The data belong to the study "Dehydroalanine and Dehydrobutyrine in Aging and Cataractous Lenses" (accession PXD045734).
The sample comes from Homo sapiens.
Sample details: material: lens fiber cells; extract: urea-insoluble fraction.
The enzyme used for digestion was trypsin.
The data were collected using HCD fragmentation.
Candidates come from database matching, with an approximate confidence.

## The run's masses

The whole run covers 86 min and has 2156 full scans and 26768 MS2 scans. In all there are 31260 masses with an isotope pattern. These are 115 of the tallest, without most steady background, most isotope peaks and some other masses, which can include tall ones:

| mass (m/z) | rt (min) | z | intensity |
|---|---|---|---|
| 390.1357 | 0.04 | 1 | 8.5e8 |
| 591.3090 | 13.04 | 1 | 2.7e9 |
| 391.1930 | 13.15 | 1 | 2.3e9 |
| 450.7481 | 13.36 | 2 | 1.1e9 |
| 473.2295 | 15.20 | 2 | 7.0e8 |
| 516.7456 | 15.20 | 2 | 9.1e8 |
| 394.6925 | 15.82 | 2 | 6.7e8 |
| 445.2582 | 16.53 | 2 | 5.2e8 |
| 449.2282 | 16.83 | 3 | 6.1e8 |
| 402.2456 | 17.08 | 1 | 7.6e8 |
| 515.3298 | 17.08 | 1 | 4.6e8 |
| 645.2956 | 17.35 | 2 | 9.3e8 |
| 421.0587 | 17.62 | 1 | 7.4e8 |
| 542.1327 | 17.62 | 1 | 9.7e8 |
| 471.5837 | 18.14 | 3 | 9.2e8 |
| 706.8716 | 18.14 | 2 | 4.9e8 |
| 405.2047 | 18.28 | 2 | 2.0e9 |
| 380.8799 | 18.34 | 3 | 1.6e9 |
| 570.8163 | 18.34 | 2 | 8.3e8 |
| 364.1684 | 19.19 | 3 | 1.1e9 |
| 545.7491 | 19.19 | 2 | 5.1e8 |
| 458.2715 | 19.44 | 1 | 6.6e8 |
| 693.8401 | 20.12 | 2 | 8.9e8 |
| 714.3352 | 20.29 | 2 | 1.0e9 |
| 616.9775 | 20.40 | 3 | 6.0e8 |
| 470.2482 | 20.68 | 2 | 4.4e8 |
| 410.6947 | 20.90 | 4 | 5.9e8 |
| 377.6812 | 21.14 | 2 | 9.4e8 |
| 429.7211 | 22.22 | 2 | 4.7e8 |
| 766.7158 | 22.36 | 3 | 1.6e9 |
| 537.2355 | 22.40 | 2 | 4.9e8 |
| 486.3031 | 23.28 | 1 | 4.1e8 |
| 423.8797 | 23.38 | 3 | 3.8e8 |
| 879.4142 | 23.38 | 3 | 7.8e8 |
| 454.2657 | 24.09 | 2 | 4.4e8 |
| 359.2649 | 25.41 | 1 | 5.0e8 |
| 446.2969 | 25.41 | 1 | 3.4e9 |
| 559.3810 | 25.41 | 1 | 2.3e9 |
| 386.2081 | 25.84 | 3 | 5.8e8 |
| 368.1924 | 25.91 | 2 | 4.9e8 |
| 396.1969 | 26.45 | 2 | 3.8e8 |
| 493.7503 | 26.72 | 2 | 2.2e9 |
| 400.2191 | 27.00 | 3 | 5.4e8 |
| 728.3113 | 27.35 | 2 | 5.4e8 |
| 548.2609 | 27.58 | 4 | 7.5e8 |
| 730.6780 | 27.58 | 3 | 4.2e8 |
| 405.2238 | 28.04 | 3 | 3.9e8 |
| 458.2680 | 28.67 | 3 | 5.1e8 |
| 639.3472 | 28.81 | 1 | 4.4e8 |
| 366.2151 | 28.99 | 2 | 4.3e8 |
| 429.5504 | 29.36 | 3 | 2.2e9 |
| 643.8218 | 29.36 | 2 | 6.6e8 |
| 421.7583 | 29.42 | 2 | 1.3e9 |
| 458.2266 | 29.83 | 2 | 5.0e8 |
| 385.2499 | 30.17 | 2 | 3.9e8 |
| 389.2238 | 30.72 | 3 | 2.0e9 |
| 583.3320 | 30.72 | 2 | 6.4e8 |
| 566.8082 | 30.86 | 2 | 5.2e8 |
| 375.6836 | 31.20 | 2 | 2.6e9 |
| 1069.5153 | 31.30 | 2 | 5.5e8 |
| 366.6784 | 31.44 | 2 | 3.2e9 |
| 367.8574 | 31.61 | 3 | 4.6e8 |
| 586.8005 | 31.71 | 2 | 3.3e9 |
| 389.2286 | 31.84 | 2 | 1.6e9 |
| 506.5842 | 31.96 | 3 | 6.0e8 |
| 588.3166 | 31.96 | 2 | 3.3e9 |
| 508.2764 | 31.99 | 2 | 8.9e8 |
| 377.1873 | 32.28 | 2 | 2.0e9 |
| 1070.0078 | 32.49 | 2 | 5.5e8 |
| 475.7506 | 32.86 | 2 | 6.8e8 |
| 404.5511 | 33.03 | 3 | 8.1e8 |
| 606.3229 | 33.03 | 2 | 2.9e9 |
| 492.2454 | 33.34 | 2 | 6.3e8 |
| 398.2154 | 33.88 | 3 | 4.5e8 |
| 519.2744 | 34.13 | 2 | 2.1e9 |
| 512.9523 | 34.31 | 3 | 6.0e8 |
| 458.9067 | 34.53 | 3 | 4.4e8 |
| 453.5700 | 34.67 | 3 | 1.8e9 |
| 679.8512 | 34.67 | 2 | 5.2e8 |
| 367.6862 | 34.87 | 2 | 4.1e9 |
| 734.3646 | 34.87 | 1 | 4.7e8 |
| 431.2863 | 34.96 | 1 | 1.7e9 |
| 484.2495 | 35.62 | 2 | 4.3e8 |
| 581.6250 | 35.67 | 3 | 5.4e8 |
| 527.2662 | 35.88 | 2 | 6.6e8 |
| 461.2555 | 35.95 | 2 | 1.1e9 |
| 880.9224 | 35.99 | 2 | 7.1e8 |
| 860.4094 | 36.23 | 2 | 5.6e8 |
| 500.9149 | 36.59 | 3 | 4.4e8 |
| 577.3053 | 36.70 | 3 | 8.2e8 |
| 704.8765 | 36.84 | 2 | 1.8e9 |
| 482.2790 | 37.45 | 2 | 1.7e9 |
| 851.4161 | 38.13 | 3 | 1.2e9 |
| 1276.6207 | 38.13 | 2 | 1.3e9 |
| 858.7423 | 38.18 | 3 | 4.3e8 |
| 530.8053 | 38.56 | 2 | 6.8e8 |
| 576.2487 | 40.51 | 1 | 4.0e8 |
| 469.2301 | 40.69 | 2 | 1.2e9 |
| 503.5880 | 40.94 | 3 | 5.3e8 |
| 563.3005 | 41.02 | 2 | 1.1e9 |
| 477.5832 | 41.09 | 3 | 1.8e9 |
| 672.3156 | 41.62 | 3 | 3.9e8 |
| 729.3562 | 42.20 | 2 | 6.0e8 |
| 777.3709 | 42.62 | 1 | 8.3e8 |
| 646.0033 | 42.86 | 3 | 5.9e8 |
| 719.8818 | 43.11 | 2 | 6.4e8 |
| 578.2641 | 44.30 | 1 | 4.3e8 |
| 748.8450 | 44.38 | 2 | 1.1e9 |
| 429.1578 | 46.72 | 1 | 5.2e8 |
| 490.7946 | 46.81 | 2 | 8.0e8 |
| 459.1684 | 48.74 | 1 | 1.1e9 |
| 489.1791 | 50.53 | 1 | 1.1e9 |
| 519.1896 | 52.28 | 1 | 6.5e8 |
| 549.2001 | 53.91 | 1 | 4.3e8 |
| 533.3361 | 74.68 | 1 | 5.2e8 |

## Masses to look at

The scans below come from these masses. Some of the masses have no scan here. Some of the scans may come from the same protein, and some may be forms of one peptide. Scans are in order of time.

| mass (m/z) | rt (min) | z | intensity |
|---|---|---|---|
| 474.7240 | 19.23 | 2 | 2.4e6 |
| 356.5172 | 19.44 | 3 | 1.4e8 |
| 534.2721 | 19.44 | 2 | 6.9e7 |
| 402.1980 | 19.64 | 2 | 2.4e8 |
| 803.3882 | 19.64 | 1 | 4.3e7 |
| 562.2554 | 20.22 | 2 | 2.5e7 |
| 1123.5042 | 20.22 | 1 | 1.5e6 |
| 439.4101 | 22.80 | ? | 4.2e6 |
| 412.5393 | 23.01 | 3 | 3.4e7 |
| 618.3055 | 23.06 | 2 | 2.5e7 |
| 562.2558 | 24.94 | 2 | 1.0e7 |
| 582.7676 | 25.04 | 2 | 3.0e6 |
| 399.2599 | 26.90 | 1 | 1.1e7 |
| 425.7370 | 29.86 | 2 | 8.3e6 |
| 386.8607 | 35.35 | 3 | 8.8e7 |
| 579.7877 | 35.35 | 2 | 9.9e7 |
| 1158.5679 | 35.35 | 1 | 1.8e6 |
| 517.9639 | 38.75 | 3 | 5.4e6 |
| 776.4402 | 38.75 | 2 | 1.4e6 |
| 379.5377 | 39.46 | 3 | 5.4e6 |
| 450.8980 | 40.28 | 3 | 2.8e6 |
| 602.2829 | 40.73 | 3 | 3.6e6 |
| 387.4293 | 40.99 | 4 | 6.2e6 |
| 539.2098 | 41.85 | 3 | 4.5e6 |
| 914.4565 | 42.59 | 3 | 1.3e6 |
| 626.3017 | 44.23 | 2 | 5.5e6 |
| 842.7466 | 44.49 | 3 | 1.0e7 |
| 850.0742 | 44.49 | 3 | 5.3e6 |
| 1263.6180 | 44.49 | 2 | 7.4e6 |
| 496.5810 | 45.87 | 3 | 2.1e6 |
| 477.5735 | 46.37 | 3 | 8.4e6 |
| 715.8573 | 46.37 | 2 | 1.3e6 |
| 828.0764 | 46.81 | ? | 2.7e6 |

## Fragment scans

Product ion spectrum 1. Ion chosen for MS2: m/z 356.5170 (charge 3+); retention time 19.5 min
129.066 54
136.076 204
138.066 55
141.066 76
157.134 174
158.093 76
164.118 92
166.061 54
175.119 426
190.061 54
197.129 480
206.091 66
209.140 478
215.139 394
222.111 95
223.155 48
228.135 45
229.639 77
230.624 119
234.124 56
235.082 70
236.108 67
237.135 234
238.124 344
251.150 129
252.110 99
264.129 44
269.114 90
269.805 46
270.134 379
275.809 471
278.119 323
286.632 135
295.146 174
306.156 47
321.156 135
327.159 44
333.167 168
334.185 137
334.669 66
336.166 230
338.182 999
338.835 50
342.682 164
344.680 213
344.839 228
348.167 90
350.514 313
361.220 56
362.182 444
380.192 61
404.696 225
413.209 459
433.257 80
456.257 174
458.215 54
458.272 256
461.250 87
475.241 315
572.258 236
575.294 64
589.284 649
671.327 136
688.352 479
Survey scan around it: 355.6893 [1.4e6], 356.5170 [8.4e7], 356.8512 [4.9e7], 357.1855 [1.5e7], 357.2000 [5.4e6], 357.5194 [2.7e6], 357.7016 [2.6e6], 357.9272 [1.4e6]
Sequence: ELHVNHYR
P(correct): 99%
Could also be: none found
Source protein: Lactase-like protein (LCTL, Q6UWM7)
Interpreted peaks:
- imm Y, 136.076
- y1-NH3, 158.093
- y1, 175.119
- int. HV-CO, 209.140
- a2, 215.139
- int. LH-CO, 223.155
- int. HV, 237.135
- y3 2+, 238.124
- int. LH, 251.150
- int. NH, 252.110
- y6 3+, 275.809
- y4-NH3 2+, 286.632
- y4 2+, 295.146
- y2-NH3, 321.156
- y5-NH3 2+, 336.166
- y2, 338.182
- y5 2+, 344.680
- precursor-H2O 3+, 350.514
- b3-H2O, 362.182
- b3, 380.192
- y6-NH3 2+, 404.696
- y6 2+, 413.209
- y3-NH3, 458.215
- b4-H2O, 461.250
- y3, 475.241
- y4-NH3, 572.258
- b5-H2O, 575.294
- y4, 589.284
- y5-NH3, 671.327
- y5, 688.352

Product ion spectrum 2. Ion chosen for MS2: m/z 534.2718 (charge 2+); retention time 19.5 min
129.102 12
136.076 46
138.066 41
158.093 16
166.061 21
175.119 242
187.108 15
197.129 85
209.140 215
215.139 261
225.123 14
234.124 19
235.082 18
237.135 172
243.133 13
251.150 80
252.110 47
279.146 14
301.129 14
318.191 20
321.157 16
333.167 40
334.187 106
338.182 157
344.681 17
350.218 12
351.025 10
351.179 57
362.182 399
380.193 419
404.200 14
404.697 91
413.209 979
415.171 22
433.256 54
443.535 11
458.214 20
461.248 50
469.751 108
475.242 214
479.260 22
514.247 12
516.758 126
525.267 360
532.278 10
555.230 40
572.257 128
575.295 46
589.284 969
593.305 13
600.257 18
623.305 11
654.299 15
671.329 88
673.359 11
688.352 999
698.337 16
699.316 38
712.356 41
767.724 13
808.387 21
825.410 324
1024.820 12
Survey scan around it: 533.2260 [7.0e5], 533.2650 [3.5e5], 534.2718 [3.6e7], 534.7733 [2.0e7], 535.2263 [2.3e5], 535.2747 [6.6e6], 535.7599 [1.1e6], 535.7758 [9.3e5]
The same neutral mass as scan 1, in a different charge state and at about the same time. The peaks in common include scan 1's b3, y1, y2, y3, y4, y5, y5 2+ and y6 2+.
Sequence: ELHVNHYR
P(correct): 99%
Could also be: none found
Source protein: Lactase-like protein (LCTL, Q6UWM7)
Interpreted peaks:
- imm Y, 136.076
- y1-NH3, 158.093
- y1, 175.119
- int. HV-CO, 209.140
- a2, 215.139
- b2-H2O, 225.123
- int. HV, 237.135
- b2, 243.133
- int. LH, 251.150
- int. NH, 252.110
- int. HY, 301.129
- y2-NH3, 321.157
- y2, 338.182
- y5 2+, 344.681
- int. LHV, 350.218
- int. HVN, 351.179
- b3-H2O, 362.182
- b3, 380.193
- y6-NH3 2+, 404.697
- y6 2+, 413.209
- int. NHY, 415.171
- y3-NH3, 458.214
- b4-H2O, 461.248
- y7 2+, 469.751
- y3, 475.242
- b4, 479.260
- precursor-H2O 2+, 525.267
- y4-NH3, 572.257
- b5-H2O, 575.295
- y4, 589.284
- b5, 593.305
- y5-NH3, 671.329
- y5, 688.352
- b6-H2O, 712.356
- y6-NH3, 808.387
- y6, 825.410

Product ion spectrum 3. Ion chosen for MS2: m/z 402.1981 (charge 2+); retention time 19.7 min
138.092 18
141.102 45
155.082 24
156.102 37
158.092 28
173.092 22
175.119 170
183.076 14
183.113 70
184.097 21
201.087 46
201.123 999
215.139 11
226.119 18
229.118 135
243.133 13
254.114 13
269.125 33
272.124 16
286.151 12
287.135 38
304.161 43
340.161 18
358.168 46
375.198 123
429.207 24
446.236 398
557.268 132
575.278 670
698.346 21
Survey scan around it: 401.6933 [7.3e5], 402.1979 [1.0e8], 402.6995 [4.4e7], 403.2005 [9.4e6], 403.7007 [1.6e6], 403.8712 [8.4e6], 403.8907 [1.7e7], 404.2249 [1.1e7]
Sequence: DLEAAER
P(correct): 99%
Could also be: none found
Source protein: Lactase-like protein (LCTL, Q6UWM7)
Interpreted peaks:
- y1-NH3, 158.092
- int. EA-CO, 173.092
- y1, 175.119
- int. EA-H2O, 183.076
- int. EA, 201.087
- a2, 201.123
- int. LE-CO, 215.139
- b2, 229.118
- int. LE, 243.133
- int. EAA-H2O, 254.114
- int. EAA, 272.124
- y2-H2O, 286.151
- y2-NH3, 287.135
- y2, 304.161
- y3, 375.198
- y4-NH3, 429.207
- y4, 446.236
- y5-H2O, 557.268
- y5, 575.278

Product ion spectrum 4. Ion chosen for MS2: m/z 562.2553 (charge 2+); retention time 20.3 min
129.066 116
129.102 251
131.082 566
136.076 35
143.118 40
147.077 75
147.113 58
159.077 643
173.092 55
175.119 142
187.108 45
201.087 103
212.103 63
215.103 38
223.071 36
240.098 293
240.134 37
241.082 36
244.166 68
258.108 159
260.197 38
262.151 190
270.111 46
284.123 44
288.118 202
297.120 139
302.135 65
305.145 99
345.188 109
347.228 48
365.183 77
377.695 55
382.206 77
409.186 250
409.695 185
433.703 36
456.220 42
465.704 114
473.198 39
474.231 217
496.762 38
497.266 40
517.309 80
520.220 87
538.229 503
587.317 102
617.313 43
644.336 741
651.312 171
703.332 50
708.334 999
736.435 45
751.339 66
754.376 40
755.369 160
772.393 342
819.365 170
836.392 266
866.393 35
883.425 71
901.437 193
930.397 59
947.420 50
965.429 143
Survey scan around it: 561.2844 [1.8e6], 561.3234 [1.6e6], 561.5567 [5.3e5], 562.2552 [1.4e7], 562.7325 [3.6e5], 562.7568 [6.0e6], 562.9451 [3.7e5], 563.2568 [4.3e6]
Sequence: SAEQGLEM[Oxidation]SR
P(correct): 99%
Could also be: none found
Source protein: Lactase-like protein (LCTL, Q6UWM7)
Interpreted peaks:
- a2, 131.082
- b2, 159.077
- int. AE-CO, 173.092
- y1, 175.119
- int. AE, 201.087
- int. EQ-H2O, 240.098
- int. EQ, 258.108
- y2, 262.151
- b3-H2O, 270.111
- b3, 288.118
- y3-CH4SO, 345.188
- y3, 409.186
- y7-H2O 2+, 409.695
- b5, 473.198
- y4-CH4SO, 474.231
- y4-H2O, 520.220
- y4, 538.229
- y5-CH4SO, 587.317
- y6-CH4SO, 644.336
- y5, 651.312
- y6, 708.334
- y7-CH4SO, 772.393
- y7-NH3, 819.365
- y7, 836.392
- y8-CH4SO, 901.437
- y8-H2O, 947.420
- y8, 965.429

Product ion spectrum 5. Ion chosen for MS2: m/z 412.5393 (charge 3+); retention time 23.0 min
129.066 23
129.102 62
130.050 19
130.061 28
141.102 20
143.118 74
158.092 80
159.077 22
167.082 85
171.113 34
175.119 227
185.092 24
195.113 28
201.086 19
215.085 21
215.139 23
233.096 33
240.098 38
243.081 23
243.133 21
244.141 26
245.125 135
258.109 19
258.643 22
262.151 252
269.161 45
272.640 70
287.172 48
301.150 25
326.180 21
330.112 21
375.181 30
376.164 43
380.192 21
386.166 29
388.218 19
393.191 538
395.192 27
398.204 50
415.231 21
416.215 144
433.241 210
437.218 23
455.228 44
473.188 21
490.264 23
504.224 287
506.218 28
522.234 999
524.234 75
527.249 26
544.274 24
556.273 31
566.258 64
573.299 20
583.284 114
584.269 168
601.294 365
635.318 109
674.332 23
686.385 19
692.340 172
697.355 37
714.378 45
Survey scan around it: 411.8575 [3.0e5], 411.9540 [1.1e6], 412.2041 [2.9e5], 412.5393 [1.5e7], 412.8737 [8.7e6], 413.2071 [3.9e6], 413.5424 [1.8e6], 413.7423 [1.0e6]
Sequence: KSAEQGLEMSR
P(correct): 99%
Could also be: none found
Source protein: Lactase-like protein (LCTL, Q6UWM7)
Interpreted peaks:
- int. GL-CO, 143.118
- y1-NH3, 158.092
- int. SA, 159.077
- int. GL, 171.113
- y1, 175.119
- int. AE, 201.086
- int. LE-CO, 215.139
- int. EQ-H2O, 240.098
- int. LE, 243.133
- y2-H2O, 244.141
- y2-NH3, 245.125
- int. EQ, 258.109
- y2, 262.151
- b3-H2O, 269.161
- b5 2+, 272.640
- b3, 287.172
- b6 2+, 301.150
- y3-H2O, 375.181
- y3-NH3, 376.164
- int. AEQG, 386.166
- a4, 388.218
- y3, 393.191
- b4-H2O, 398.204
- b4, 416.215
- y4-H2O, 504.224
- y4, 522.234
- b5-NH3, 527.249
- b5, 544.274
- a6, 573.299
- b6-H2O, 583.284
- b6-NH3, 584.269
- b6, 601.294
- y5, 635.318
- y6-H2O, 674.332
- a7, 686.385
- y6, 692.340
- b7-NH3, 697.355
- b7, 714.378

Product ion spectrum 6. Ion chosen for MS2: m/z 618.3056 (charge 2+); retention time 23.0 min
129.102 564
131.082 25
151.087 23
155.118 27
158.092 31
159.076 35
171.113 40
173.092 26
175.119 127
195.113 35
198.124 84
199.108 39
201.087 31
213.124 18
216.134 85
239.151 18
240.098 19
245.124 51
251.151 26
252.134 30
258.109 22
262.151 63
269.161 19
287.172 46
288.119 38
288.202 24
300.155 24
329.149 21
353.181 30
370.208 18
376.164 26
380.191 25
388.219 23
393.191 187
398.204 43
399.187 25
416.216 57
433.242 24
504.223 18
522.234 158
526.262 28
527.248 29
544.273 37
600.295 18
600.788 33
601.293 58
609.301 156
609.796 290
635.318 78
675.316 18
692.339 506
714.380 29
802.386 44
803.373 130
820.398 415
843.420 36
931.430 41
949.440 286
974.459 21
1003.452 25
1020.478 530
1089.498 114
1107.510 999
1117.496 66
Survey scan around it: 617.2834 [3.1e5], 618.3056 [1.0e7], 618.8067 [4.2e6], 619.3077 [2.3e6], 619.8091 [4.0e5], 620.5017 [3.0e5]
The same neutral mass as scan 5, at another charge and at about the same time. Shared peaks include that scan's b6, b7, y1, y2, y3, y4, y5 and y6.
Sequence: KSAEQGLEMSR
P(correct): 99%
Could also be: none found
Source protein: Lactase-like protein (LCTL, Q6UWM7)
Interpreted peaks:
- int. SA-CO, 131.082
- y1-NH3, 158.092
- int. SA, 159.076
- int. GL, 171.113
- int. AE-CO, 173.092
- y1, 175.119
- b2-H2O, 198.124
- b2-NH3, 199.108
- int. AE, 201.087
- b2, 216.134
- int. EQ-H2O, 240.098
- y2-NH3, 245.124
- int. EQ, 258.109
- y2, 262.151
- b3-H2O, 269.161
- b3, 287.172
- int. SAE, 288.119
- int. GLE, 300.155
- y3-NH3, 376.164
- a4, 388.219
- y3, 393.191
- b4-H2O, 398.204
- b4-NH3, 399.187
- b4, 416.216
- y4-H2O, 504.223
- y4, 522.234
- b5-H2O, 526.262
- b5-NH3, 527.248
- b5, 544.273
- b6, 601.293
- precursor-H2O 2+, 609.301
- precursor-NH3 2+, 609.796
- y5, 635.318
- y6-NH3, 675.316
- y6, 692.339
- b7, 714.380
- y7-H2O, 802.386
- y7-NH3, 803.373
- y7, 820.398
- b8, 843.420
- y8-H2O, 931.430
- y8, 949.440
- b9, 974.459
- y9-NH3, 1003.452
- y9, 1020.478
- y10-H2O, 1089.498
- y10, 1107.510

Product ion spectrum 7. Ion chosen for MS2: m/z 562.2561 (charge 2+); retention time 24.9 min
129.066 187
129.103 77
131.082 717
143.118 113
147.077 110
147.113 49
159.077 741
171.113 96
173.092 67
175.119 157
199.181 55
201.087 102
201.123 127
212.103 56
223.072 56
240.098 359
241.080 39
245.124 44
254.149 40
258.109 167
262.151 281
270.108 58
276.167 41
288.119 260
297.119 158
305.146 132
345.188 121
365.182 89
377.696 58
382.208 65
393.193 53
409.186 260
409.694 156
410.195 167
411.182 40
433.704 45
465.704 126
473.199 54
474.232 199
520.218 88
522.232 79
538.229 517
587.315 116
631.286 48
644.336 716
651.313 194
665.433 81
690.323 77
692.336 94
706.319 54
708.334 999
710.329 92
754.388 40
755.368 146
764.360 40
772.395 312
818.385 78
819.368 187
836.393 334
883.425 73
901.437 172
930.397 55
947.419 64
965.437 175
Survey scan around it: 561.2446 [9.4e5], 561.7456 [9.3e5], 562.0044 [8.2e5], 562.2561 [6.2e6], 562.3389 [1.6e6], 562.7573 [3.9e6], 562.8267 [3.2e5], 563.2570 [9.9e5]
Same precursor as scan 4, but 5 min later. Recurring here: scan 4's y1, y2, y3, y4, y5, y6, y7 and y8.
Sequence: SAEQGLEM[Oxidation]SR
P(correct): 99%
Could also be: none found
Source protein: Lactase-like protein (LCTL, Q6UWM7)
Interpreted peaks:
- a2, 131.082
- int. GL-CO, 143.118
- b2, 159.077
- int. GL, 171.113
- int. AE-CO, 173.092
- y1, 175.119
- int. AE, 201.087
- int. EQ-H2O, 240.098
- y2-NH3, 245.124
- int. EQ, 258.109
- y2, 262.151
- b3-H2O, 270.108
- b3, 288.119
- y3-CH4SO, 345.188
- y3, 409.186
- y7-H2O 2+, 409.694
- b5, 473.199
- y4-CH4SO, 474.232
- y4-H2O, 520.218
- y4, 538.229
- y5-CH4SO, 587.315
- y6-CH4SO, 644.336
- y5, 651.313
- y6-H2O, 690.323
- y6, 708.334
- y7-CH4SO, 772.395
- y7-H2O, 818.385
- y7-NH3, 819.368
- y7, 836.393
- y8-CH4SO, 901.437
- y8-H2O, 947.419
- y8, 965.437

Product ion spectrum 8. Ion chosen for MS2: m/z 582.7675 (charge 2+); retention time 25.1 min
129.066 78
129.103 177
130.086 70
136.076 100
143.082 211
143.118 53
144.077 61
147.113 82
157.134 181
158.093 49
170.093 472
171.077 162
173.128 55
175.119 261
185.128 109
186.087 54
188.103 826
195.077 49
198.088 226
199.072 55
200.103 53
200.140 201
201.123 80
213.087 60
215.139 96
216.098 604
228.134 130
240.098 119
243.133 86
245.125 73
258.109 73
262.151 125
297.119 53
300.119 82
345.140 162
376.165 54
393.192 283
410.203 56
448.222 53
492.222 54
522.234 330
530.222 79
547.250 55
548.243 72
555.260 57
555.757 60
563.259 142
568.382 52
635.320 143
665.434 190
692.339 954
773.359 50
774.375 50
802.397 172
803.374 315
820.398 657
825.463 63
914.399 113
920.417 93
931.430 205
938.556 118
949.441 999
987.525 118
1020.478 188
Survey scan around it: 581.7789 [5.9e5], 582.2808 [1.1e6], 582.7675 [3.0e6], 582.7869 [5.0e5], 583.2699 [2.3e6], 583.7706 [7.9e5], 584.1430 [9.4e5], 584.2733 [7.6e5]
Relative to scan 7, this peptide measures about 41.02 Da heavier. Shared peaks include scan 7's y1 and y2. Moved by the same mass: scan 7's y5 to 692.339 (y6 here).
Sequence: [Carbamidomethyl]-SAEQGLEMSR
P(correct): 90%
Could also be: none found
Source protein: Lactase-like protein (LCTL, Q6UWM7)
Interpreted peaks:
- y1-NH3, 158.093
- y1, 175.119
- int. QG, 186.087
- a2, 188.103
- b2-H2O, 198.088
- int. LE-CO, 215.139
- b2, 216.098
- int. EQ-H2O, 240.098
- int. LE, 243.133
- y2-NH3, 245.125
- int. EQ, 258.109
- y2, 262.151
- b3, 345.140
- y3-NH3, 376.165
- y3, 393.192
- y4, 522.234
- b5, 530.222
- y5, 635.320
- y6, 692.339
- y7-NH3, 803.374
- y7, 820.398
- y8-H2O, 931.430
- y8, 949.441
- y9, 1020.478

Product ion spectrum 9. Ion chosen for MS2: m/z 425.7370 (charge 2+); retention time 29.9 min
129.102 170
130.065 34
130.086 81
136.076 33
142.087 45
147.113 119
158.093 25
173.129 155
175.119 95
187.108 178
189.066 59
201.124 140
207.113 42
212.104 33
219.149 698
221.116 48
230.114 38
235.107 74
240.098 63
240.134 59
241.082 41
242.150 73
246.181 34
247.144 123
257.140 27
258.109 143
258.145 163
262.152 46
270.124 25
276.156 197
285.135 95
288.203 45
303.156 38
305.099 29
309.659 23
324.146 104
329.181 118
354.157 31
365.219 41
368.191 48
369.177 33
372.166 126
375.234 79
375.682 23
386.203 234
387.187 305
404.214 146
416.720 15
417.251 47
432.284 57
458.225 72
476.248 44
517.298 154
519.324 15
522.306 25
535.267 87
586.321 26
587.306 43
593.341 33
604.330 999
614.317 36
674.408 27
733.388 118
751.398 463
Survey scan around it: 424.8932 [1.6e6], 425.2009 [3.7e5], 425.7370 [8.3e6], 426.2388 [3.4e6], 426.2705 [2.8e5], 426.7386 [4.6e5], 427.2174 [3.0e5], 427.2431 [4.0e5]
Sequence: VFSLQEK
P(correct): 99%
Could also be: none found
Source protein: Lactase-like protein (LCTL, Q6UWM7)
Interpreted peaks:
- y1-H2O, 129.102
- y1-NH3, 130.086
- y1, 147.113
- int. SL-CO, 173.129
- int. SL, 201.124
- int. FS-CO, 207.113
- a2, 219.149
- int. QE-CO, 230.114
- int. FS, 235.107
- int. QE-H2O, 240.098
- int. LQ, 242.150
- b2, 247.144
- int. QE, 258.109
- y2-H2O, 258.145
- y2, 276.156
- int. SLQ, 329.181
- y3-H2O, 386.203
- y3-NH3, 387.187
- y3, 404.214
- int. SLQE, 458.225
- int. FSLQ, 476.248
- y4, 517.298
- y5-H2O, 586.321
- y5-NH3, 587.306
- y5, 604.330
- y6-H2O, 733.388
- y6, 751.398

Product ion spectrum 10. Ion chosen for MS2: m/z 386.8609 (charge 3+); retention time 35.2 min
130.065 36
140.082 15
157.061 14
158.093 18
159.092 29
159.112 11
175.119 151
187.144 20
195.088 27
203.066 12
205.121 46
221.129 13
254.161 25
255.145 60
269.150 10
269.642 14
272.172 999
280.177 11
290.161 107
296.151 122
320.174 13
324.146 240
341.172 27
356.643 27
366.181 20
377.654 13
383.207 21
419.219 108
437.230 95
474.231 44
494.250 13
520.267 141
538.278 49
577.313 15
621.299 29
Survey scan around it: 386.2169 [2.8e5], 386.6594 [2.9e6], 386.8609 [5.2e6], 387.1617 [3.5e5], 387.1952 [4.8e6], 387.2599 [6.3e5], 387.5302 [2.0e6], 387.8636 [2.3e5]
Sequence: HWITFSDPR
P(correct): 99%
Could also be: none found
Source protein: Lactase-like protein (LCTL, Q6UWM7)
Interpreted peaks:
- y1-NH3, 158.093
- imm W, 159.092
- y1, 175.119
- int. SD, 203.066
- y2-H2O, 254.161
- y2-NH3, 255.145
- b4 2+, 269.642
- y2, 272.172
- a2, 296.151
- b2, 324.146
- y8 3+, 341.172
- b3-H2O, 419.219
- b3, 437.230
- y4, 474.231
- b4-H2O, 520.267
- b4, 538.278
- y5, 621.299

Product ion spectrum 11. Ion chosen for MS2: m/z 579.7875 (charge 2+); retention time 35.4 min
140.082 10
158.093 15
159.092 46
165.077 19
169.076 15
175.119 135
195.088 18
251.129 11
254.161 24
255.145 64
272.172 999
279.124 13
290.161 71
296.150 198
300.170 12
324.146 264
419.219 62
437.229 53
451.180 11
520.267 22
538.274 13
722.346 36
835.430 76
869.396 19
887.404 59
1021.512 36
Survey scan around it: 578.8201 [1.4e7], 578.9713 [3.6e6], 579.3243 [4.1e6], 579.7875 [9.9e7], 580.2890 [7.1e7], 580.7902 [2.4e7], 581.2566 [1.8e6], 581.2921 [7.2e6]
Same neutral mass as scan 10, at another charge and at about the same time. Recurring here: scan 10's b2, b3, b4, y1 and y2.
Sequence: HWITFSDPR
P(correct): 99%
Could also be: none found
Source protein: Lactase-like protein (LCTL, Q6UWM7)
Interpreted peaks:
- y1-NH3, 158.093
- imm W, 159.092
- y1, 175.119
- y2-H2O, 254.161
- y2-NH3, 255.145
- y2, 272.172
- a2, 296.150
- int. WI, 300.170
- b2, 324.146
- b3-H2O, 419.219
- b3, 437.229
- int. TFSD, 451.180
- b4-H2O, 520.267
- b4, 538.274
- y6, 722.346
- y7, 835.430
- b7-H2O, 869.396
- b7, 887.404
- y8, 1021.512

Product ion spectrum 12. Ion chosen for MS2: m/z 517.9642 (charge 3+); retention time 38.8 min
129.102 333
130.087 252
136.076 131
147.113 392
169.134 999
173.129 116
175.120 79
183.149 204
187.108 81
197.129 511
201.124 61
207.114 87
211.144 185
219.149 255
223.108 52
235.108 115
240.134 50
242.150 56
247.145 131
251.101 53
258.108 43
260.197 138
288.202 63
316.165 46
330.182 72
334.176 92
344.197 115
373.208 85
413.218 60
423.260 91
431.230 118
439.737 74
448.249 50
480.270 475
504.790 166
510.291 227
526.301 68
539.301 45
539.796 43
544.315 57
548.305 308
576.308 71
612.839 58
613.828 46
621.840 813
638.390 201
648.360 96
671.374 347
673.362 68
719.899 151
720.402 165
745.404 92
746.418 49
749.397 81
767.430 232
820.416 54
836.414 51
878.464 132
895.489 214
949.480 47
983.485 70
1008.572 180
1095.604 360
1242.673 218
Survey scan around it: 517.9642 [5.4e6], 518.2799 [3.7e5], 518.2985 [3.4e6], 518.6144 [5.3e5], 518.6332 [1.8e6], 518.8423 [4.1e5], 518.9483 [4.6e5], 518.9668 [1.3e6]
Sequence: LPVFSLQEKSYIK
P(correct): 99%
Could also be: none found
Source protein: Lactase-like protein (LCTL, Q6UWM7)
Interpreted peaks:
- y1-H2O, 129.102
- y1-NH3, 130.087
- imm Y, 136.076
- y1, 147.113
- int. PV-CO, 169.134
- int. SL-CO, 173.129
- a2, 183.149
- int. PV, 197.129
- int. SL, 201.124
- int. FS-CO, 207.114
- b2, 211.144
- int. VF-CO, 219.149
- int. SY-CO, 223.108
- int. FS, 235.108
- int. LQ, 242.150
- int. VF, 247.145
- int. SY, 251.101
- int. QE, 258.108
- y2, 260.197
- int. VFS-H2O, 316.165
- int. VFS, 334.176
- int. PVF, 344.197
- y3, 423.260
- int. PVFS, 431.230
- y7-NH3 2+, 439.737
- y7 2+, 448.249
- y12 3+, 480.270
- y8 2+, 504.790
- y4, 510.291
- b5-H2O, 526.301
- y9-H2O 2+, 539.301
- y9-NH3 2+, 539.796
- b5, 544.315
- y9 2+, 548.305
- y10-H2O 2+, 612.839
- y10 2+, 621.840
- y5, 638.390
- y11 2+, 671.374
- y12 2+, 719.899
- y12 2+ isotope, 720.402
- y6, 767.430
- y7-NH3, 878.464
- y7, 895.489
- y8, 1008.572
- y9, 1095.604
- y10, 1242.673

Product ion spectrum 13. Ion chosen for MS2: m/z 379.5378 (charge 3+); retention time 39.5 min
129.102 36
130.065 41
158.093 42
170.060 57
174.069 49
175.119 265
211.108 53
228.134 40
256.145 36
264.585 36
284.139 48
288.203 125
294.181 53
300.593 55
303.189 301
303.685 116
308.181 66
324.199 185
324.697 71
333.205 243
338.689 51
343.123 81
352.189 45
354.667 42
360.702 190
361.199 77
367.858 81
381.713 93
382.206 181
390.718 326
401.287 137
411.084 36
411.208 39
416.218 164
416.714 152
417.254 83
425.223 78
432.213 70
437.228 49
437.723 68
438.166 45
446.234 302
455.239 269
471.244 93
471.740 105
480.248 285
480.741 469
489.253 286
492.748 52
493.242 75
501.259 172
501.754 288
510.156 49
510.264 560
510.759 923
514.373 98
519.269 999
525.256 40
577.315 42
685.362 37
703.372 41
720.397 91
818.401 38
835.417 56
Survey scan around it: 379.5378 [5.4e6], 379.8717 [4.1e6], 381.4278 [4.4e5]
Sequence: VQEDIILLR and a calcium ion in place of two protons (+37.947 Da), position not fixed by the fragments
P(correct): 90%
Could also be: none found
Source protein: Lactase-like protein (LCTL, Q6UWM7)
Interpreted peaks:
- y1-NH3, 158.093
- y1, 175.119
- b2-NH3, 211.108
- b2, 228.134
- y2, 288.203
- y6-H2O 2+, 381.713
- y6-NH3 2+, 382.206
- y6 2+, 390.718
- y3, 401.287
- int. QED[Cation:Ca], 411.084
- y7-H2O 2+, 446.234
- y7 2+, 455.239
- b4, 510.156
- y8-H2O 2+, 510.264
- y8-NH3 2+, 510.759
- y4, 514.373
- y8 2+, 519.269

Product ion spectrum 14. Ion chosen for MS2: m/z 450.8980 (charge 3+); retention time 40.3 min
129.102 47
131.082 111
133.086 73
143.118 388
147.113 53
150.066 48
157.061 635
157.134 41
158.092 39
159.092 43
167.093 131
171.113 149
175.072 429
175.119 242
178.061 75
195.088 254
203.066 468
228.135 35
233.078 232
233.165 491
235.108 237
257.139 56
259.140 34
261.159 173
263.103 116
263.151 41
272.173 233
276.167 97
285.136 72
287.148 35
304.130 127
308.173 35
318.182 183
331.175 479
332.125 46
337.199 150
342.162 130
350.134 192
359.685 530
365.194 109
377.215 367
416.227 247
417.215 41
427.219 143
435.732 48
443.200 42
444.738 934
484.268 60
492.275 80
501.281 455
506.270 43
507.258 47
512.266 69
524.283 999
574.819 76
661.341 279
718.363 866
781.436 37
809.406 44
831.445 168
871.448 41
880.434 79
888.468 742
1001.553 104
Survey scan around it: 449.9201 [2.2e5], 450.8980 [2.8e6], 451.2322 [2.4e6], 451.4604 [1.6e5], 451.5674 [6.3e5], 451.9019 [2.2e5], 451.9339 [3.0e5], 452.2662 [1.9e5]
Sequence: SDFLGLGHFTTR
P(correct): 99%
Could also be: none found
Source protein: Lactase-like protein (LCTL, Q6UWM7)
Interpreted peaks:
- int. LG-CO, 143.118
- y1-NH3, 158.092
- int. GH-CO, 167.093
- int. LG, 171.113
- a2, 175.072
- y1, 175.119
- int. GH, 195.088
- b2, 203.066
- int. GLG, 228.135
- int. FL-CO, 233.165
- int. DF-CO, 235.108
- int. HF-CO, 257.139
- y2-NH3, 259.140
- int. FL, 261.159
- int. DF, 263.103
- y2, 276.167
- int. HF, 285.136
- int. LGH, 308.173
- int. FLG, 318.182
- y5 2+, 331.175
- b3-H2O, 332.125
- b3, 350.134
- y6 2+, 359.685
- int. GLGH, 365.194
- y3, 377.215
- y7 2+, 416.227
- y8-H2O 2+, 435.732
- int. GHFT, 443.200
- y8 2+, 444.738
- y9-H2O 2+, 492.275
- y9 2+, 501.281
- y4-H2O, 506.270
- y4-NH3, 507.258
- y4, 524.283
- y10 2+, 574.819
- y5, 661.341
- y6, 718.363
- y7, 831.445
- y8-NH3, 871.448
- y8, 888.468
- y9, 1001.553

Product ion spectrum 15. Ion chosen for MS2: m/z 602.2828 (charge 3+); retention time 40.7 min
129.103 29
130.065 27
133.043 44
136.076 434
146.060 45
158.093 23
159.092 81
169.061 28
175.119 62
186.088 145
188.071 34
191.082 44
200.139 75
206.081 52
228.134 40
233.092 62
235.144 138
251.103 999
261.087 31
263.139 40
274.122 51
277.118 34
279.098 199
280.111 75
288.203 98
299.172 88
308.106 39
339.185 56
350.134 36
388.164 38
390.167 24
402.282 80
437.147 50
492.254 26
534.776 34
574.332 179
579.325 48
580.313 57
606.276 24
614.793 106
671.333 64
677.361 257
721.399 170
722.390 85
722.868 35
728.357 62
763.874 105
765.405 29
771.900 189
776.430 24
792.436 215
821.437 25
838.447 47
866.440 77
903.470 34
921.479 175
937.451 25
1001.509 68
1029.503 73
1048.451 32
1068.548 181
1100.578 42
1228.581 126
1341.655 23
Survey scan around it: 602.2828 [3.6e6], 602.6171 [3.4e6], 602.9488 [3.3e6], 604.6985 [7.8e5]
Sequence: DYANLC[Carbamidomethyl]FEAFGDRVK
P(correct): 99%
Could also be: none found
Source protein: Lactase-like protein (LCTL, Q6UWM7)
Interpreted peaks:
- y1-H2O, 129.103
- imm C(cam), 133.043
- imm Y, 136.076
- int. AN-CO, 158.093
- int. AN, 186.088
- int. NL-CO, 200.139
- int. NL, 228.134
- a2, 251.103
- b2-H2O, 261.087
- int. LC[Carbamidomethyl], 274.122
- int. FE, 277.118
- b2, 279.098
- int. C[Carbamidomethyl]F-CO, 280.111
- int. ANL, 299.172
- int. C[Carbamidomethyl]F, 308.106
- b3, 350.134
- int. NLC[Carbamidomethyl], 388.164
- y3, 402.282
- int. C[Carbamidomethyl]FE, 437.147
- y9 2+, 534.776
- y5, 574.332
- y10-NH3 2+, 606.276
- y10 2+, 614.793
- y11 2+, 671.333
- y6, 721.399
- y12 2+, 728.357
- y13 2+, 763.874
- y7, 792.436
- y8-H2O, 903.470
- y8, 921.479
- y9, 1068.548
- y10, 1228.581
- y11, 1341.655

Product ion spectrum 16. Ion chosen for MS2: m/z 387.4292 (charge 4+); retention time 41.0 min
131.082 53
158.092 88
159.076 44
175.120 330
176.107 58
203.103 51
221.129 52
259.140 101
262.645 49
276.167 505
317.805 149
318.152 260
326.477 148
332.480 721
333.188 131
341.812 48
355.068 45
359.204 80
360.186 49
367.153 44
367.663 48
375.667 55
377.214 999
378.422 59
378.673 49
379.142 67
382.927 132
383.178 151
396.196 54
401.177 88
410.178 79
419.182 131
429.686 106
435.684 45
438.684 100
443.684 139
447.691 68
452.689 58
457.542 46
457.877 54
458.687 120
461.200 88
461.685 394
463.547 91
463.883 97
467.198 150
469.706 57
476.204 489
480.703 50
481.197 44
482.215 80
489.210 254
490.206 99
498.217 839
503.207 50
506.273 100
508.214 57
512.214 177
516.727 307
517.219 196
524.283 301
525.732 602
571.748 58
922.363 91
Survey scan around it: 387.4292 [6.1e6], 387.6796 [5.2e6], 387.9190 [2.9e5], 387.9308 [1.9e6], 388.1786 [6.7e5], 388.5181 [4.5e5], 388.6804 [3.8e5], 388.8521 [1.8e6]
Sequence: GTSDFLGLGHFTTR + a calcium ion in place of two protons (+37.947 Da) (site open)
P(correct): 40%
Could also be: none found
Source protein: Lactase-like protein (LCTL, Q6UWM7), if the peptide is right
Interpreted peaks:
- a2, 131.082
- y1-NH3, 158.092
- b2, 159.076
- y1, 175.120
- y2-NH3, 259.140
- y4 2+, 262.645
- y2, 276.167
- y3-H2O, 359.204
- y3-NH3, 360.186
- y3, 377.214
- precursor-H2O 4+, 382.927
- precursor-H2O 4+ isotope, 383.178
- y12 3+, 463.547
- y12 3+ isotope, 463.883
- b10-H2O 2+, 503.207
- y4-H2O, 506.273
- b10 2+, 512.214
- y4, 524.283

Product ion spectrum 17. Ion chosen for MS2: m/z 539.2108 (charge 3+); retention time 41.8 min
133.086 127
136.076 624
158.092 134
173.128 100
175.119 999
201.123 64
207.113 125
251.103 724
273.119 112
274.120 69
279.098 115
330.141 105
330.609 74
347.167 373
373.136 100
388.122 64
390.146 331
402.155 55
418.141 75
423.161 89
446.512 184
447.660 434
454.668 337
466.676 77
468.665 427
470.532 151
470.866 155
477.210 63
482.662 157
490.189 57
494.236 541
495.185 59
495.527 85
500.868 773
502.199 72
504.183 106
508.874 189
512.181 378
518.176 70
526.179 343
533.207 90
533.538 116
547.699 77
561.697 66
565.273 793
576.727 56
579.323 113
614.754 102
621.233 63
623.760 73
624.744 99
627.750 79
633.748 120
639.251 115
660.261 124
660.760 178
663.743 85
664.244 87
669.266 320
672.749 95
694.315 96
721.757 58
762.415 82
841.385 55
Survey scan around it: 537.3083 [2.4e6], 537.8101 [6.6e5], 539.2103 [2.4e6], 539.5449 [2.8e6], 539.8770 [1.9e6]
Sequence: not identified

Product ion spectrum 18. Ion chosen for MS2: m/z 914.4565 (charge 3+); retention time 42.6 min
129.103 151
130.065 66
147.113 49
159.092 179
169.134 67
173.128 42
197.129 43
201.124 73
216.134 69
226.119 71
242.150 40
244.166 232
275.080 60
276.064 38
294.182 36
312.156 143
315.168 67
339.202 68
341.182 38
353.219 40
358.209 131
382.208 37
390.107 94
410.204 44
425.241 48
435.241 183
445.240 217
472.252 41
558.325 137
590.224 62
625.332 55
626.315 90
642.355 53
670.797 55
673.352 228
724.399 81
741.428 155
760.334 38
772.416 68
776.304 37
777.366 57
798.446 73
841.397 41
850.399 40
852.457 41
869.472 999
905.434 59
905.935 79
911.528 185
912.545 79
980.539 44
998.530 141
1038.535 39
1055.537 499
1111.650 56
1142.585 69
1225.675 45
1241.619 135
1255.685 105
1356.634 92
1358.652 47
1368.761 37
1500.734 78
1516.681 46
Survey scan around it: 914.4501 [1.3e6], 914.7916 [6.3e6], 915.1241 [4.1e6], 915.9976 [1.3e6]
Sequence: SKQQGLVGISLNC[Carbamidomethyl]DWGEPVDISNPK
P(correct): 99%
Could also be: none found
Source protein: Lactase-like protein (LCTL, Q6UWM7)
Interpreted peaks:
- y1-H2O, 129.103
- y1, 147.113
- imm W, 159.092
- int. PV-CO, 169.134
- int. IS-CO, 173.128
- int. PV, 197.129
- int. IS, 201.124
- b2, 216.134
- y2, 244.166
- int. NC[Carbamidomethyl], 275.080
- int. C[Carbamidomethyl]D, 276.064
- int. PVD, 312.156
- int. SLN, 315.168
- y3-NH3, 341.182
- y3, 358.209
- int. NC[Carbamidomethyl]D, 390.107
- int. PVDI, 425.241
- y8 2+, 435.241
- y4, 445.240
- b4, 472.252
- y5, 558.325
- b6-NH3, 625.332
- int. PVDISN, 626.315
- b6, 642.355
- y6, 673.352
- b7-NH3, 724.399
- b7, 741.428
- y7, 772.416
- b8, 798.446
- y8-NH3, 852.457
- y8, 869.472
- b9, 911.528
- b10-H2O, 980.539
- y10, 1055.537
- b11, 1111.650
- b12, 1225.675
- y11, 1241.619
- y12, 1356.634
- b14, 1500.734
- y13, 1516.681

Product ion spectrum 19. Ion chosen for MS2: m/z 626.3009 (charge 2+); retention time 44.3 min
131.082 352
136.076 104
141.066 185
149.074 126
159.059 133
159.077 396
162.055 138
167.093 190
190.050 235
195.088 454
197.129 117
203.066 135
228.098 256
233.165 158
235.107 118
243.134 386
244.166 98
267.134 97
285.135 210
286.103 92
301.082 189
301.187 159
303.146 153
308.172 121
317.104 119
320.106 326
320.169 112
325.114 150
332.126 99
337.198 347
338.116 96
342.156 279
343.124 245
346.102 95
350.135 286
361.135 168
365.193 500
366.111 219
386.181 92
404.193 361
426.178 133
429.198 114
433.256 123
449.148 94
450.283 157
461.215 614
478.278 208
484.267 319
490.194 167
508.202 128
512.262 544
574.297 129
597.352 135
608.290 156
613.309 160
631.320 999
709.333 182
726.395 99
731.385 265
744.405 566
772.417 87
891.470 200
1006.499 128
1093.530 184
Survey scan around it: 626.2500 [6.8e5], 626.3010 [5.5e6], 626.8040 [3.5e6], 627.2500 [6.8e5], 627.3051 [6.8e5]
Sequence: GTSDFLGLGHFT
P(correct): 99%
Could also be: none found
Source protein: Lactase-like protein (LCTL, Q6UWM7)
Interpreted peaks:
- a2, 131.082
- b2-H2O, 141.066
- b2, 159.077
- b3-H2O, 228.098
- y2, 267.134
- int. LGH, 308.172
- int. SDF-H2O, 332.126
- int. GHF, 342.156
- b4-H2O, 343.124
- int. SDF, 350.135
- b4, 361.135
- int. GLGH, 365.193
- y3-H2O, 386.181
- y3, 404.193
- y4, 461.215
- b5-H2O, 490.194
- b5, 508.202
- y5, 574.297
- y6-H2O, 613.309
- y6, 631.320
- y7-H2O, 726.395
- y7, 744.405
- y8, 891.470
- y9, 1006.499
- y10, 1093.530

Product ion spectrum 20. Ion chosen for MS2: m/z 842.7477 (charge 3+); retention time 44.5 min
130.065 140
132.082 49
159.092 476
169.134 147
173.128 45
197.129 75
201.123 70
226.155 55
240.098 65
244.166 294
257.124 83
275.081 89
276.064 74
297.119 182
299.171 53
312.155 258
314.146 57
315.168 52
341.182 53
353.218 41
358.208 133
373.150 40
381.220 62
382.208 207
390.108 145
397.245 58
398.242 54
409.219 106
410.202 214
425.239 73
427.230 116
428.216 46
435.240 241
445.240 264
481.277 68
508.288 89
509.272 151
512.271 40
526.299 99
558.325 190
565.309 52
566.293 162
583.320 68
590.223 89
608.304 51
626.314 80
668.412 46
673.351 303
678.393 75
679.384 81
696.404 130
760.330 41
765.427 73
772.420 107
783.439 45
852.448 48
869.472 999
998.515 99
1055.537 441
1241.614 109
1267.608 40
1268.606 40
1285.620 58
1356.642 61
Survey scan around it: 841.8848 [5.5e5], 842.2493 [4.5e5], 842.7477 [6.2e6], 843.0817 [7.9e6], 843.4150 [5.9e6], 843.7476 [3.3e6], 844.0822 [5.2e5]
Relative to scan 18, the neutral mass is about 215.13 Da lighter. The peaks in common include that scan's y5, y6, y7, y8, y8 2+, y10, y11 and y12. Shifted by that mass: that scan's b4 to 257.124 (b2 here), b6 to 427.230 (b4 here), b7 to 526.299 (b5 here), b8 to 583.320 (b6 here), b9 to 696.404 (b7 here).
Sequence: QQGLVGISLNC[Carbamidomethyl]DWGEPVDISNPK
P(correct): 99%
Could also be: none found
Source protein: Lactase-like protein (LCTL, Q6UWM7)
Interpreted peaks:
- imm W, 159.092
- int. PV-CO, 169.134
- int. IS-CO, 173.128
- int. PV, 197.129
- int. IS, 201.123
- y2-H2O, 226.155
- b2-NH3, 240.098
- y2, 244.166
- b2, 257.124
- int. NC[Carbamidomethyl], 275.081
- int. C[Carbamidomethyl]D, 276.064
- b3-NH3, 297.119
- int. QGL, 299.171
- int. PVD, 312.155
- b3, 314.146
- int. SLN, 315.168
- y3-NH3, 341.182
- y3, 358.208
- int. WGE, 373.150
- int. NC[Carbamidomethyl]D, 390.108
- int. QGLV, 398.242
- b4-H2O, 409.219
- b4-NH3, 410.202
- int. PVDI, 425.239
- b4, 427.230
- y4-NH3, 428.216
- y8 2+, 435.240
- y4, 445.240
- b5-H2O, 508.288
- b5-NH3, 509.272
- int. PVDIS, 512.271
- b5, 526.299
- y5, 558.325
- b6-H2O, 565.309
- b6-NH3, 566.293
- b6, 583.320
- int. PVDISN, 626.314
- a7, 668.412
- y6, 673.351
- b7-H2O, 678.393
- b7-NH3, 679.384
- b7, 696.404
- b8-H2O, 765.427
- y7, 772.420
- b8, 783.439
- y8-NH3, 852.448
- y8, 869.472
- y9, 998.515
- y10, 1055.537
- y11, 1241.614
- b12-H2O, 1267.608
- b12-H2O isotope, 1268.606
- b12, 1285.620
- y12, 1356.642

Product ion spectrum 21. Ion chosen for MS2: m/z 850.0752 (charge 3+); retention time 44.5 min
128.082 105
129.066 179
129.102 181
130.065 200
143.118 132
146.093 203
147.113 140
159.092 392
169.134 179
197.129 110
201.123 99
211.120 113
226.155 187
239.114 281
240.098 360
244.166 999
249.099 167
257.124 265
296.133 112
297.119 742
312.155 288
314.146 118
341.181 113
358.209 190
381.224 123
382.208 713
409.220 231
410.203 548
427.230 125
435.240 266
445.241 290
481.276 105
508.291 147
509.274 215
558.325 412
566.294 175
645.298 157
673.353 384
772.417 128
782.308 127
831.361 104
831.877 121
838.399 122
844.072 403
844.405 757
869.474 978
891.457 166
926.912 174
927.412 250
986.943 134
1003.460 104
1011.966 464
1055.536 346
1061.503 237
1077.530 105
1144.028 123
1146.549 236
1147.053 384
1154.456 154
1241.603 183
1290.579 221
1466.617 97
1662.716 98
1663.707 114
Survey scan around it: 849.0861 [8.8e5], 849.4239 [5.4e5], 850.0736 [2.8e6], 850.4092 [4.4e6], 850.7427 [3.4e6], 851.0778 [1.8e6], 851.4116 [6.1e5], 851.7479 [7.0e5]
Relative to scan 20, the neutral mass is about 21.98 Da heavier. The peaks in common include scan 20's y3, y4, y5, y6, y7, y8, y8 2+ and y10.
Sequence: QQGLVGISLNC[Carbamidomethyl]DWGEPVDISNPK with a sodium ion in place of a proton (+21.982 Da) (unlocalised)
P(correct): 90%
Could also be: none found
Source protein: Lactase-like protein (LCTL, Q6UWM7)
Interpreted peaks:
- y1-H2O, 129.102
- y1, 147.113
- imm W, 159.092
- int. PV-CO, 169.134
- int. PV, 197.129
- int. IS, 201.123
- y2-H2O, 226.155
- b2-H2O, 239.114
- b2-NH3, 240.098
- y2, 244.166
- b2, 257.124
- b3-H2O, 296.133
- b3-NH3, 297.119
- int. PVD, 312.155
- b3, 314.146
- y3-NH3, 341.181
- y3, 358.209
- b4-H2O, 409.220
- b4-NH3, 410.203
- b4, 427.230
- y8 2+, 435.240
- y4, 445.241
- b5-H2O, 508.291
- b5-NH3, 509.274
- y5, 558.325
- b6-NH3, 566.294
- y6, 673.353
- y7, 772.417
- precursor-H2O 3+, 844.072
- precursor-NH3 3+, 844.405
- y8, 869.474
- y16 2+, 926.912
- y16 2+ isotope, 927.412
- y18-NH3 2+, 1003.460
- y18 2+, 1011.966
- y10, 1055.536
- y19 2+, 1061.503
- y21 2+, 1146.549
- y21 2+ isotope, 1147.053
- b12-NH3, 1290.579
- b15-NH3, 1662.716
- b15-NH3 isotope, 1663.707

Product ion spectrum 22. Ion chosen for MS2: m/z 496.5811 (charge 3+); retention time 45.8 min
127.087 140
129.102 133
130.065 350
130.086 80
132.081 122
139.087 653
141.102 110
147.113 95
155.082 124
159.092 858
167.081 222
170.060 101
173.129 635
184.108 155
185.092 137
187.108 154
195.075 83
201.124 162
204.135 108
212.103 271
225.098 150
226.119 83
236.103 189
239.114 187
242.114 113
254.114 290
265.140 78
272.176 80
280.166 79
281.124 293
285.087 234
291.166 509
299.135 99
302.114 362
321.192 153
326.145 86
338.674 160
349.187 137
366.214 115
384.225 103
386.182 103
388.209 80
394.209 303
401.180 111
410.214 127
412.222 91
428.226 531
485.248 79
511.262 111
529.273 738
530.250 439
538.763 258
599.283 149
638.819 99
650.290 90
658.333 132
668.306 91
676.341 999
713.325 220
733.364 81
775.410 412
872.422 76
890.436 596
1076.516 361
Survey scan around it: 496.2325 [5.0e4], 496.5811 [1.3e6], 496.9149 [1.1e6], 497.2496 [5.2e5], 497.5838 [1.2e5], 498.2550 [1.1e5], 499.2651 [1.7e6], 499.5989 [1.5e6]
Sequence: [Carbamidomethyl]-GPSIWDVFTHSGK
P(correct): 70%
Could also be: none found
Source protein: Lactase-like protein (LCTL, Q6UWM7), if the peptide is right
Interpreted peaks:
- y1-H2O, 129.102
- y1-NH3, 130.086
- y1, 147.113
- imm W, 159.092
- int. PS-H2O, 167.081
- int. SI-CO, 173.129
- a2, 184.108
- int. PS, 185.092
- y2-NH3, 187.108
- int. SI, 201.124
- y2, 204.135
- b2, 212.103
- int. HS, 225.098
- int. TH, 239.114
- y5 2+, 265.140
- b3-H2O, 281.124
- y3, 291.166
- b3, 299.135
- int. WD, 302.114
- int. THS, 326.145
- y6 2+, 338.674
- a4, 384.225
- int. FTH, 386.182
- y7 2+, 388.209
- b4-H2O, 394.209
- int. WDV, 401.180
- y4-H2O, 410.214
- b4, 412.222
- y4, 428.226
- int. VFTH, 485.248
- y5-H2O, 511.262
- y5, 529.273
- y9-NH3 2+, 530.250
- y9 2+, 538.763
- b10 2+, 599.283
- y11 2+, 638.819
- y6-H2O, 658.333
- y6, 676.341
- b6, 713.325
- y7, 775.410
- y8-H2O, 872.422
- y8, 890.436
- y9, 1076.516

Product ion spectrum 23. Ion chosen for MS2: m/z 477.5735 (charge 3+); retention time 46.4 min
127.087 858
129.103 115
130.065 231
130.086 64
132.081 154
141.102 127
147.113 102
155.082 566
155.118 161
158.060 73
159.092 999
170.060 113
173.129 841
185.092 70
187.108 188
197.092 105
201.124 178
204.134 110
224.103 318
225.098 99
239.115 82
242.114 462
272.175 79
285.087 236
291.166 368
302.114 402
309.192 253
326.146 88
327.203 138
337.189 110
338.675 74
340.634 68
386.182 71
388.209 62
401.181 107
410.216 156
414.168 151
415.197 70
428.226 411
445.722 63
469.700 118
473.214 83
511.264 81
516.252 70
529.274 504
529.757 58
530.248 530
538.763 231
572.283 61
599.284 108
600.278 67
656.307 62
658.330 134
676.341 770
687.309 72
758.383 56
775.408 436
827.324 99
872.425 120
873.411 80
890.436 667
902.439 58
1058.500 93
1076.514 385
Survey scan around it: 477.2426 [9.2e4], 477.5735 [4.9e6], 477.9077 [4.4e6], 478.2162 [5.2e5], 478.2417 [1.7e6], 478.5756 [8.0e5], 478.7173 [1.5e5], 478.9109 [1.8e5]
Sequence: GPSIWDVFTHSGK
P(correct): 99%
Could also be: none found
Source protein: Lactase-like protein (LCTL, Q6UWM7)
Interpreted peaks:
- a2, 127.087
- y1-H2O, 129.103
- y1-NH3, 130.086
- y1, 147.113
- b2, 155.082
- imm W, 159.092
- int. SI-CO, 173.129
- int. PS, 185.092
- y2-NH3, 187.108
- int. SI, 201.124
- y2, 204.134
- b3-H2O, 224.103
- int. HS, 225.098
- int. TH, 239.115
- b3, 242.114
- y3, 291.166
- int. WD, 302.114
- int. THS, 326.146
- b4-H2O, 337.189
- y6 2+, 338.675
- int. FTH, 386.182
- y7 2+, 388.209
- int. WDV, 401.181
- y4-H2O, 410.216
- int. IWD, 415.197
- y4, 428.226
- y8 2+, 445.722
- int. FTHS, 473.214
- y5-H2O, 511.264
- y5, 529.274
- y9-H2O 2+, 529.757
- y9-NH3 2+, 530.248
- y9 2+, 538.763
- int. PSIWD, 599.284
- b6, 656.307
- y6-H2O, 658.330
- y6, 676.341
- y7-NH3, 758.383
- y7, 775.408
- y8-H2O, 872.425
- y8-NH3, 873.411
- y8, 890.436
- b8, 902.439
- y9-H2O, 1058.500
- y9, 1076.514

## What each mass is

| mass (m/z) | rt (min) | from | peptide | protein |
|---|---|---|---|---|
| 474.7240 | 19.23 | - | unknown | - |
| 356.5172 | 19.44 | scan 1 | ELHVNHYR | LCTL |
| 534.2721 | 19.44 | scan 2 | ELHVNHYR | LCTL |
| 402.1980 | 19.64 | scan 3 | DLEAAER | LCTL |
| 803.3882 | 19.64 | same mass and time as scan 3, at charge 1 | DLEAAER | LCTL |
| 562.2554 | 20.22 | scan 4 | SAEQGLEM[Oxidation]SR | LCTL |
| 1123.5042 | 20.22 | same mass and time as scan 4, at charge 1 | SAEQGLEM[Oxidation]SR | LCTL |
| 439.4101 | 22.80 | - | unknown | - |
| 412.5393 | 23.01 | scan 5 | KSAEQGLEMSR | LCTL |
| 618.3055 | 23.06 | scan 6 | KSAEQGLEMSR | LCTL |
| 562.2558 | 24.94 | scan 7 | SAEQGLEM[Oxidation]SR | LCTL |
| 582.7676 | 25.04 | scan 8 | [Carbamidomethyl]-SAEQGLEMSR | LCTL |
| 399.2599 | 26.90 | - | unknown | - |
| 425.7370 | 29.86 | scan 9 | VFSLQEK | LCTL |
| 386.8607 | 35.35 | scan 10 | HWITFSDPR | LCTL |
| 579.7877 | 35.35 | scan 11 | HWITFSDPR | LCTL |
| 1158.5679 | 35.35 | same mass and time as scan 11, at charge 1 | HWITFSDPR | LCTL |
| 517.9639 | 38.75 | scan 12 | LPVFSLQEKSYIK | LCTL |
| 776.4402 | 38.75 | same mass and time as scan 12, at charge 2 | LPVFSLQEKSYIK | LCTL |
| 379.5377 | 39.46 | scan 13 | VQEDIILLR with a calcium ion in place of two protons (+37.947 Da) (unlocalised) | LCTL |
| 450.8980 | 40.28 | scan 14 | SDFLGLGHFTTR | LCTL |
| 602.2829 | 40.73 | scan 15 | DYANLC[Carbamidomethyl]FEAFGDRVK | LCTL |
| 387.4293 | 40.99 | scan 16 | GTSDFLGLGHFTTR and a calcium ion in place of two protons (+37.947 Da), position not fixed by the fragments (only a guess) | LCTL, if the peptide is right |
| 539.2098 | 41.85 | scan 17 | unknown | - |
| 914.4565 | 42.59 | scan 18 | SKQQGLVGISLNC[Carbamidomethyl]DWGEPVDISNPK | LCTL |
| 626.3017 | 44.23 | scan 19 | GTSDFLGLGHFT | LCTL |
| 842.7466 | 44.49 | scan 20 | QQGLVGISLNC[Carbamidomethyl]DWGEPVDISNPK | LCTL |
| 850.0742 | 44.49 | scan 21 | QQGLVGISLNC[Carbamidomethyl]DWGEPVDISNPK + a sodium ion in place of a proton (+21.982 Da) (site open) | LCTL |
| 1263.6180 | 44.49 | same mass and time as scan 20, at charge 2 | QQGLVGISLNC[Carbamidomethyl]DWGEPVDISNPK | LCTL |
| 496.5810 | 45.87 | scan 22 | [Carbamidomethyl]-GPSIWDVFTHSGK (uncertain) | LCTL, if the peptide is right |
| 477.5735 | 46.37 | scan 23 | GPSIWDVFTHSGK | LCTL |
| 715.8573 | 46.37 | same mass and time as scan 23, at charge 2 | GPSIWDVFTHSGK | LCTL |
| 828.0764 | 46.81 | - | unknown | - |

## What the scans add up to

- Scans 1, 2, 3, 4, 5, 6, 7, 8, 9, 10, 11, 12, 13, 14, 15, 18, 19, 20, 21 and 23: 14 peptides of Lactase-like protein (LCTL, Q6UWM7). These scans cover residues 62-74, 93-109, 180-203, 250-281 and 310-347 of its 567 residues. Scans 16 and 22 may belong here too.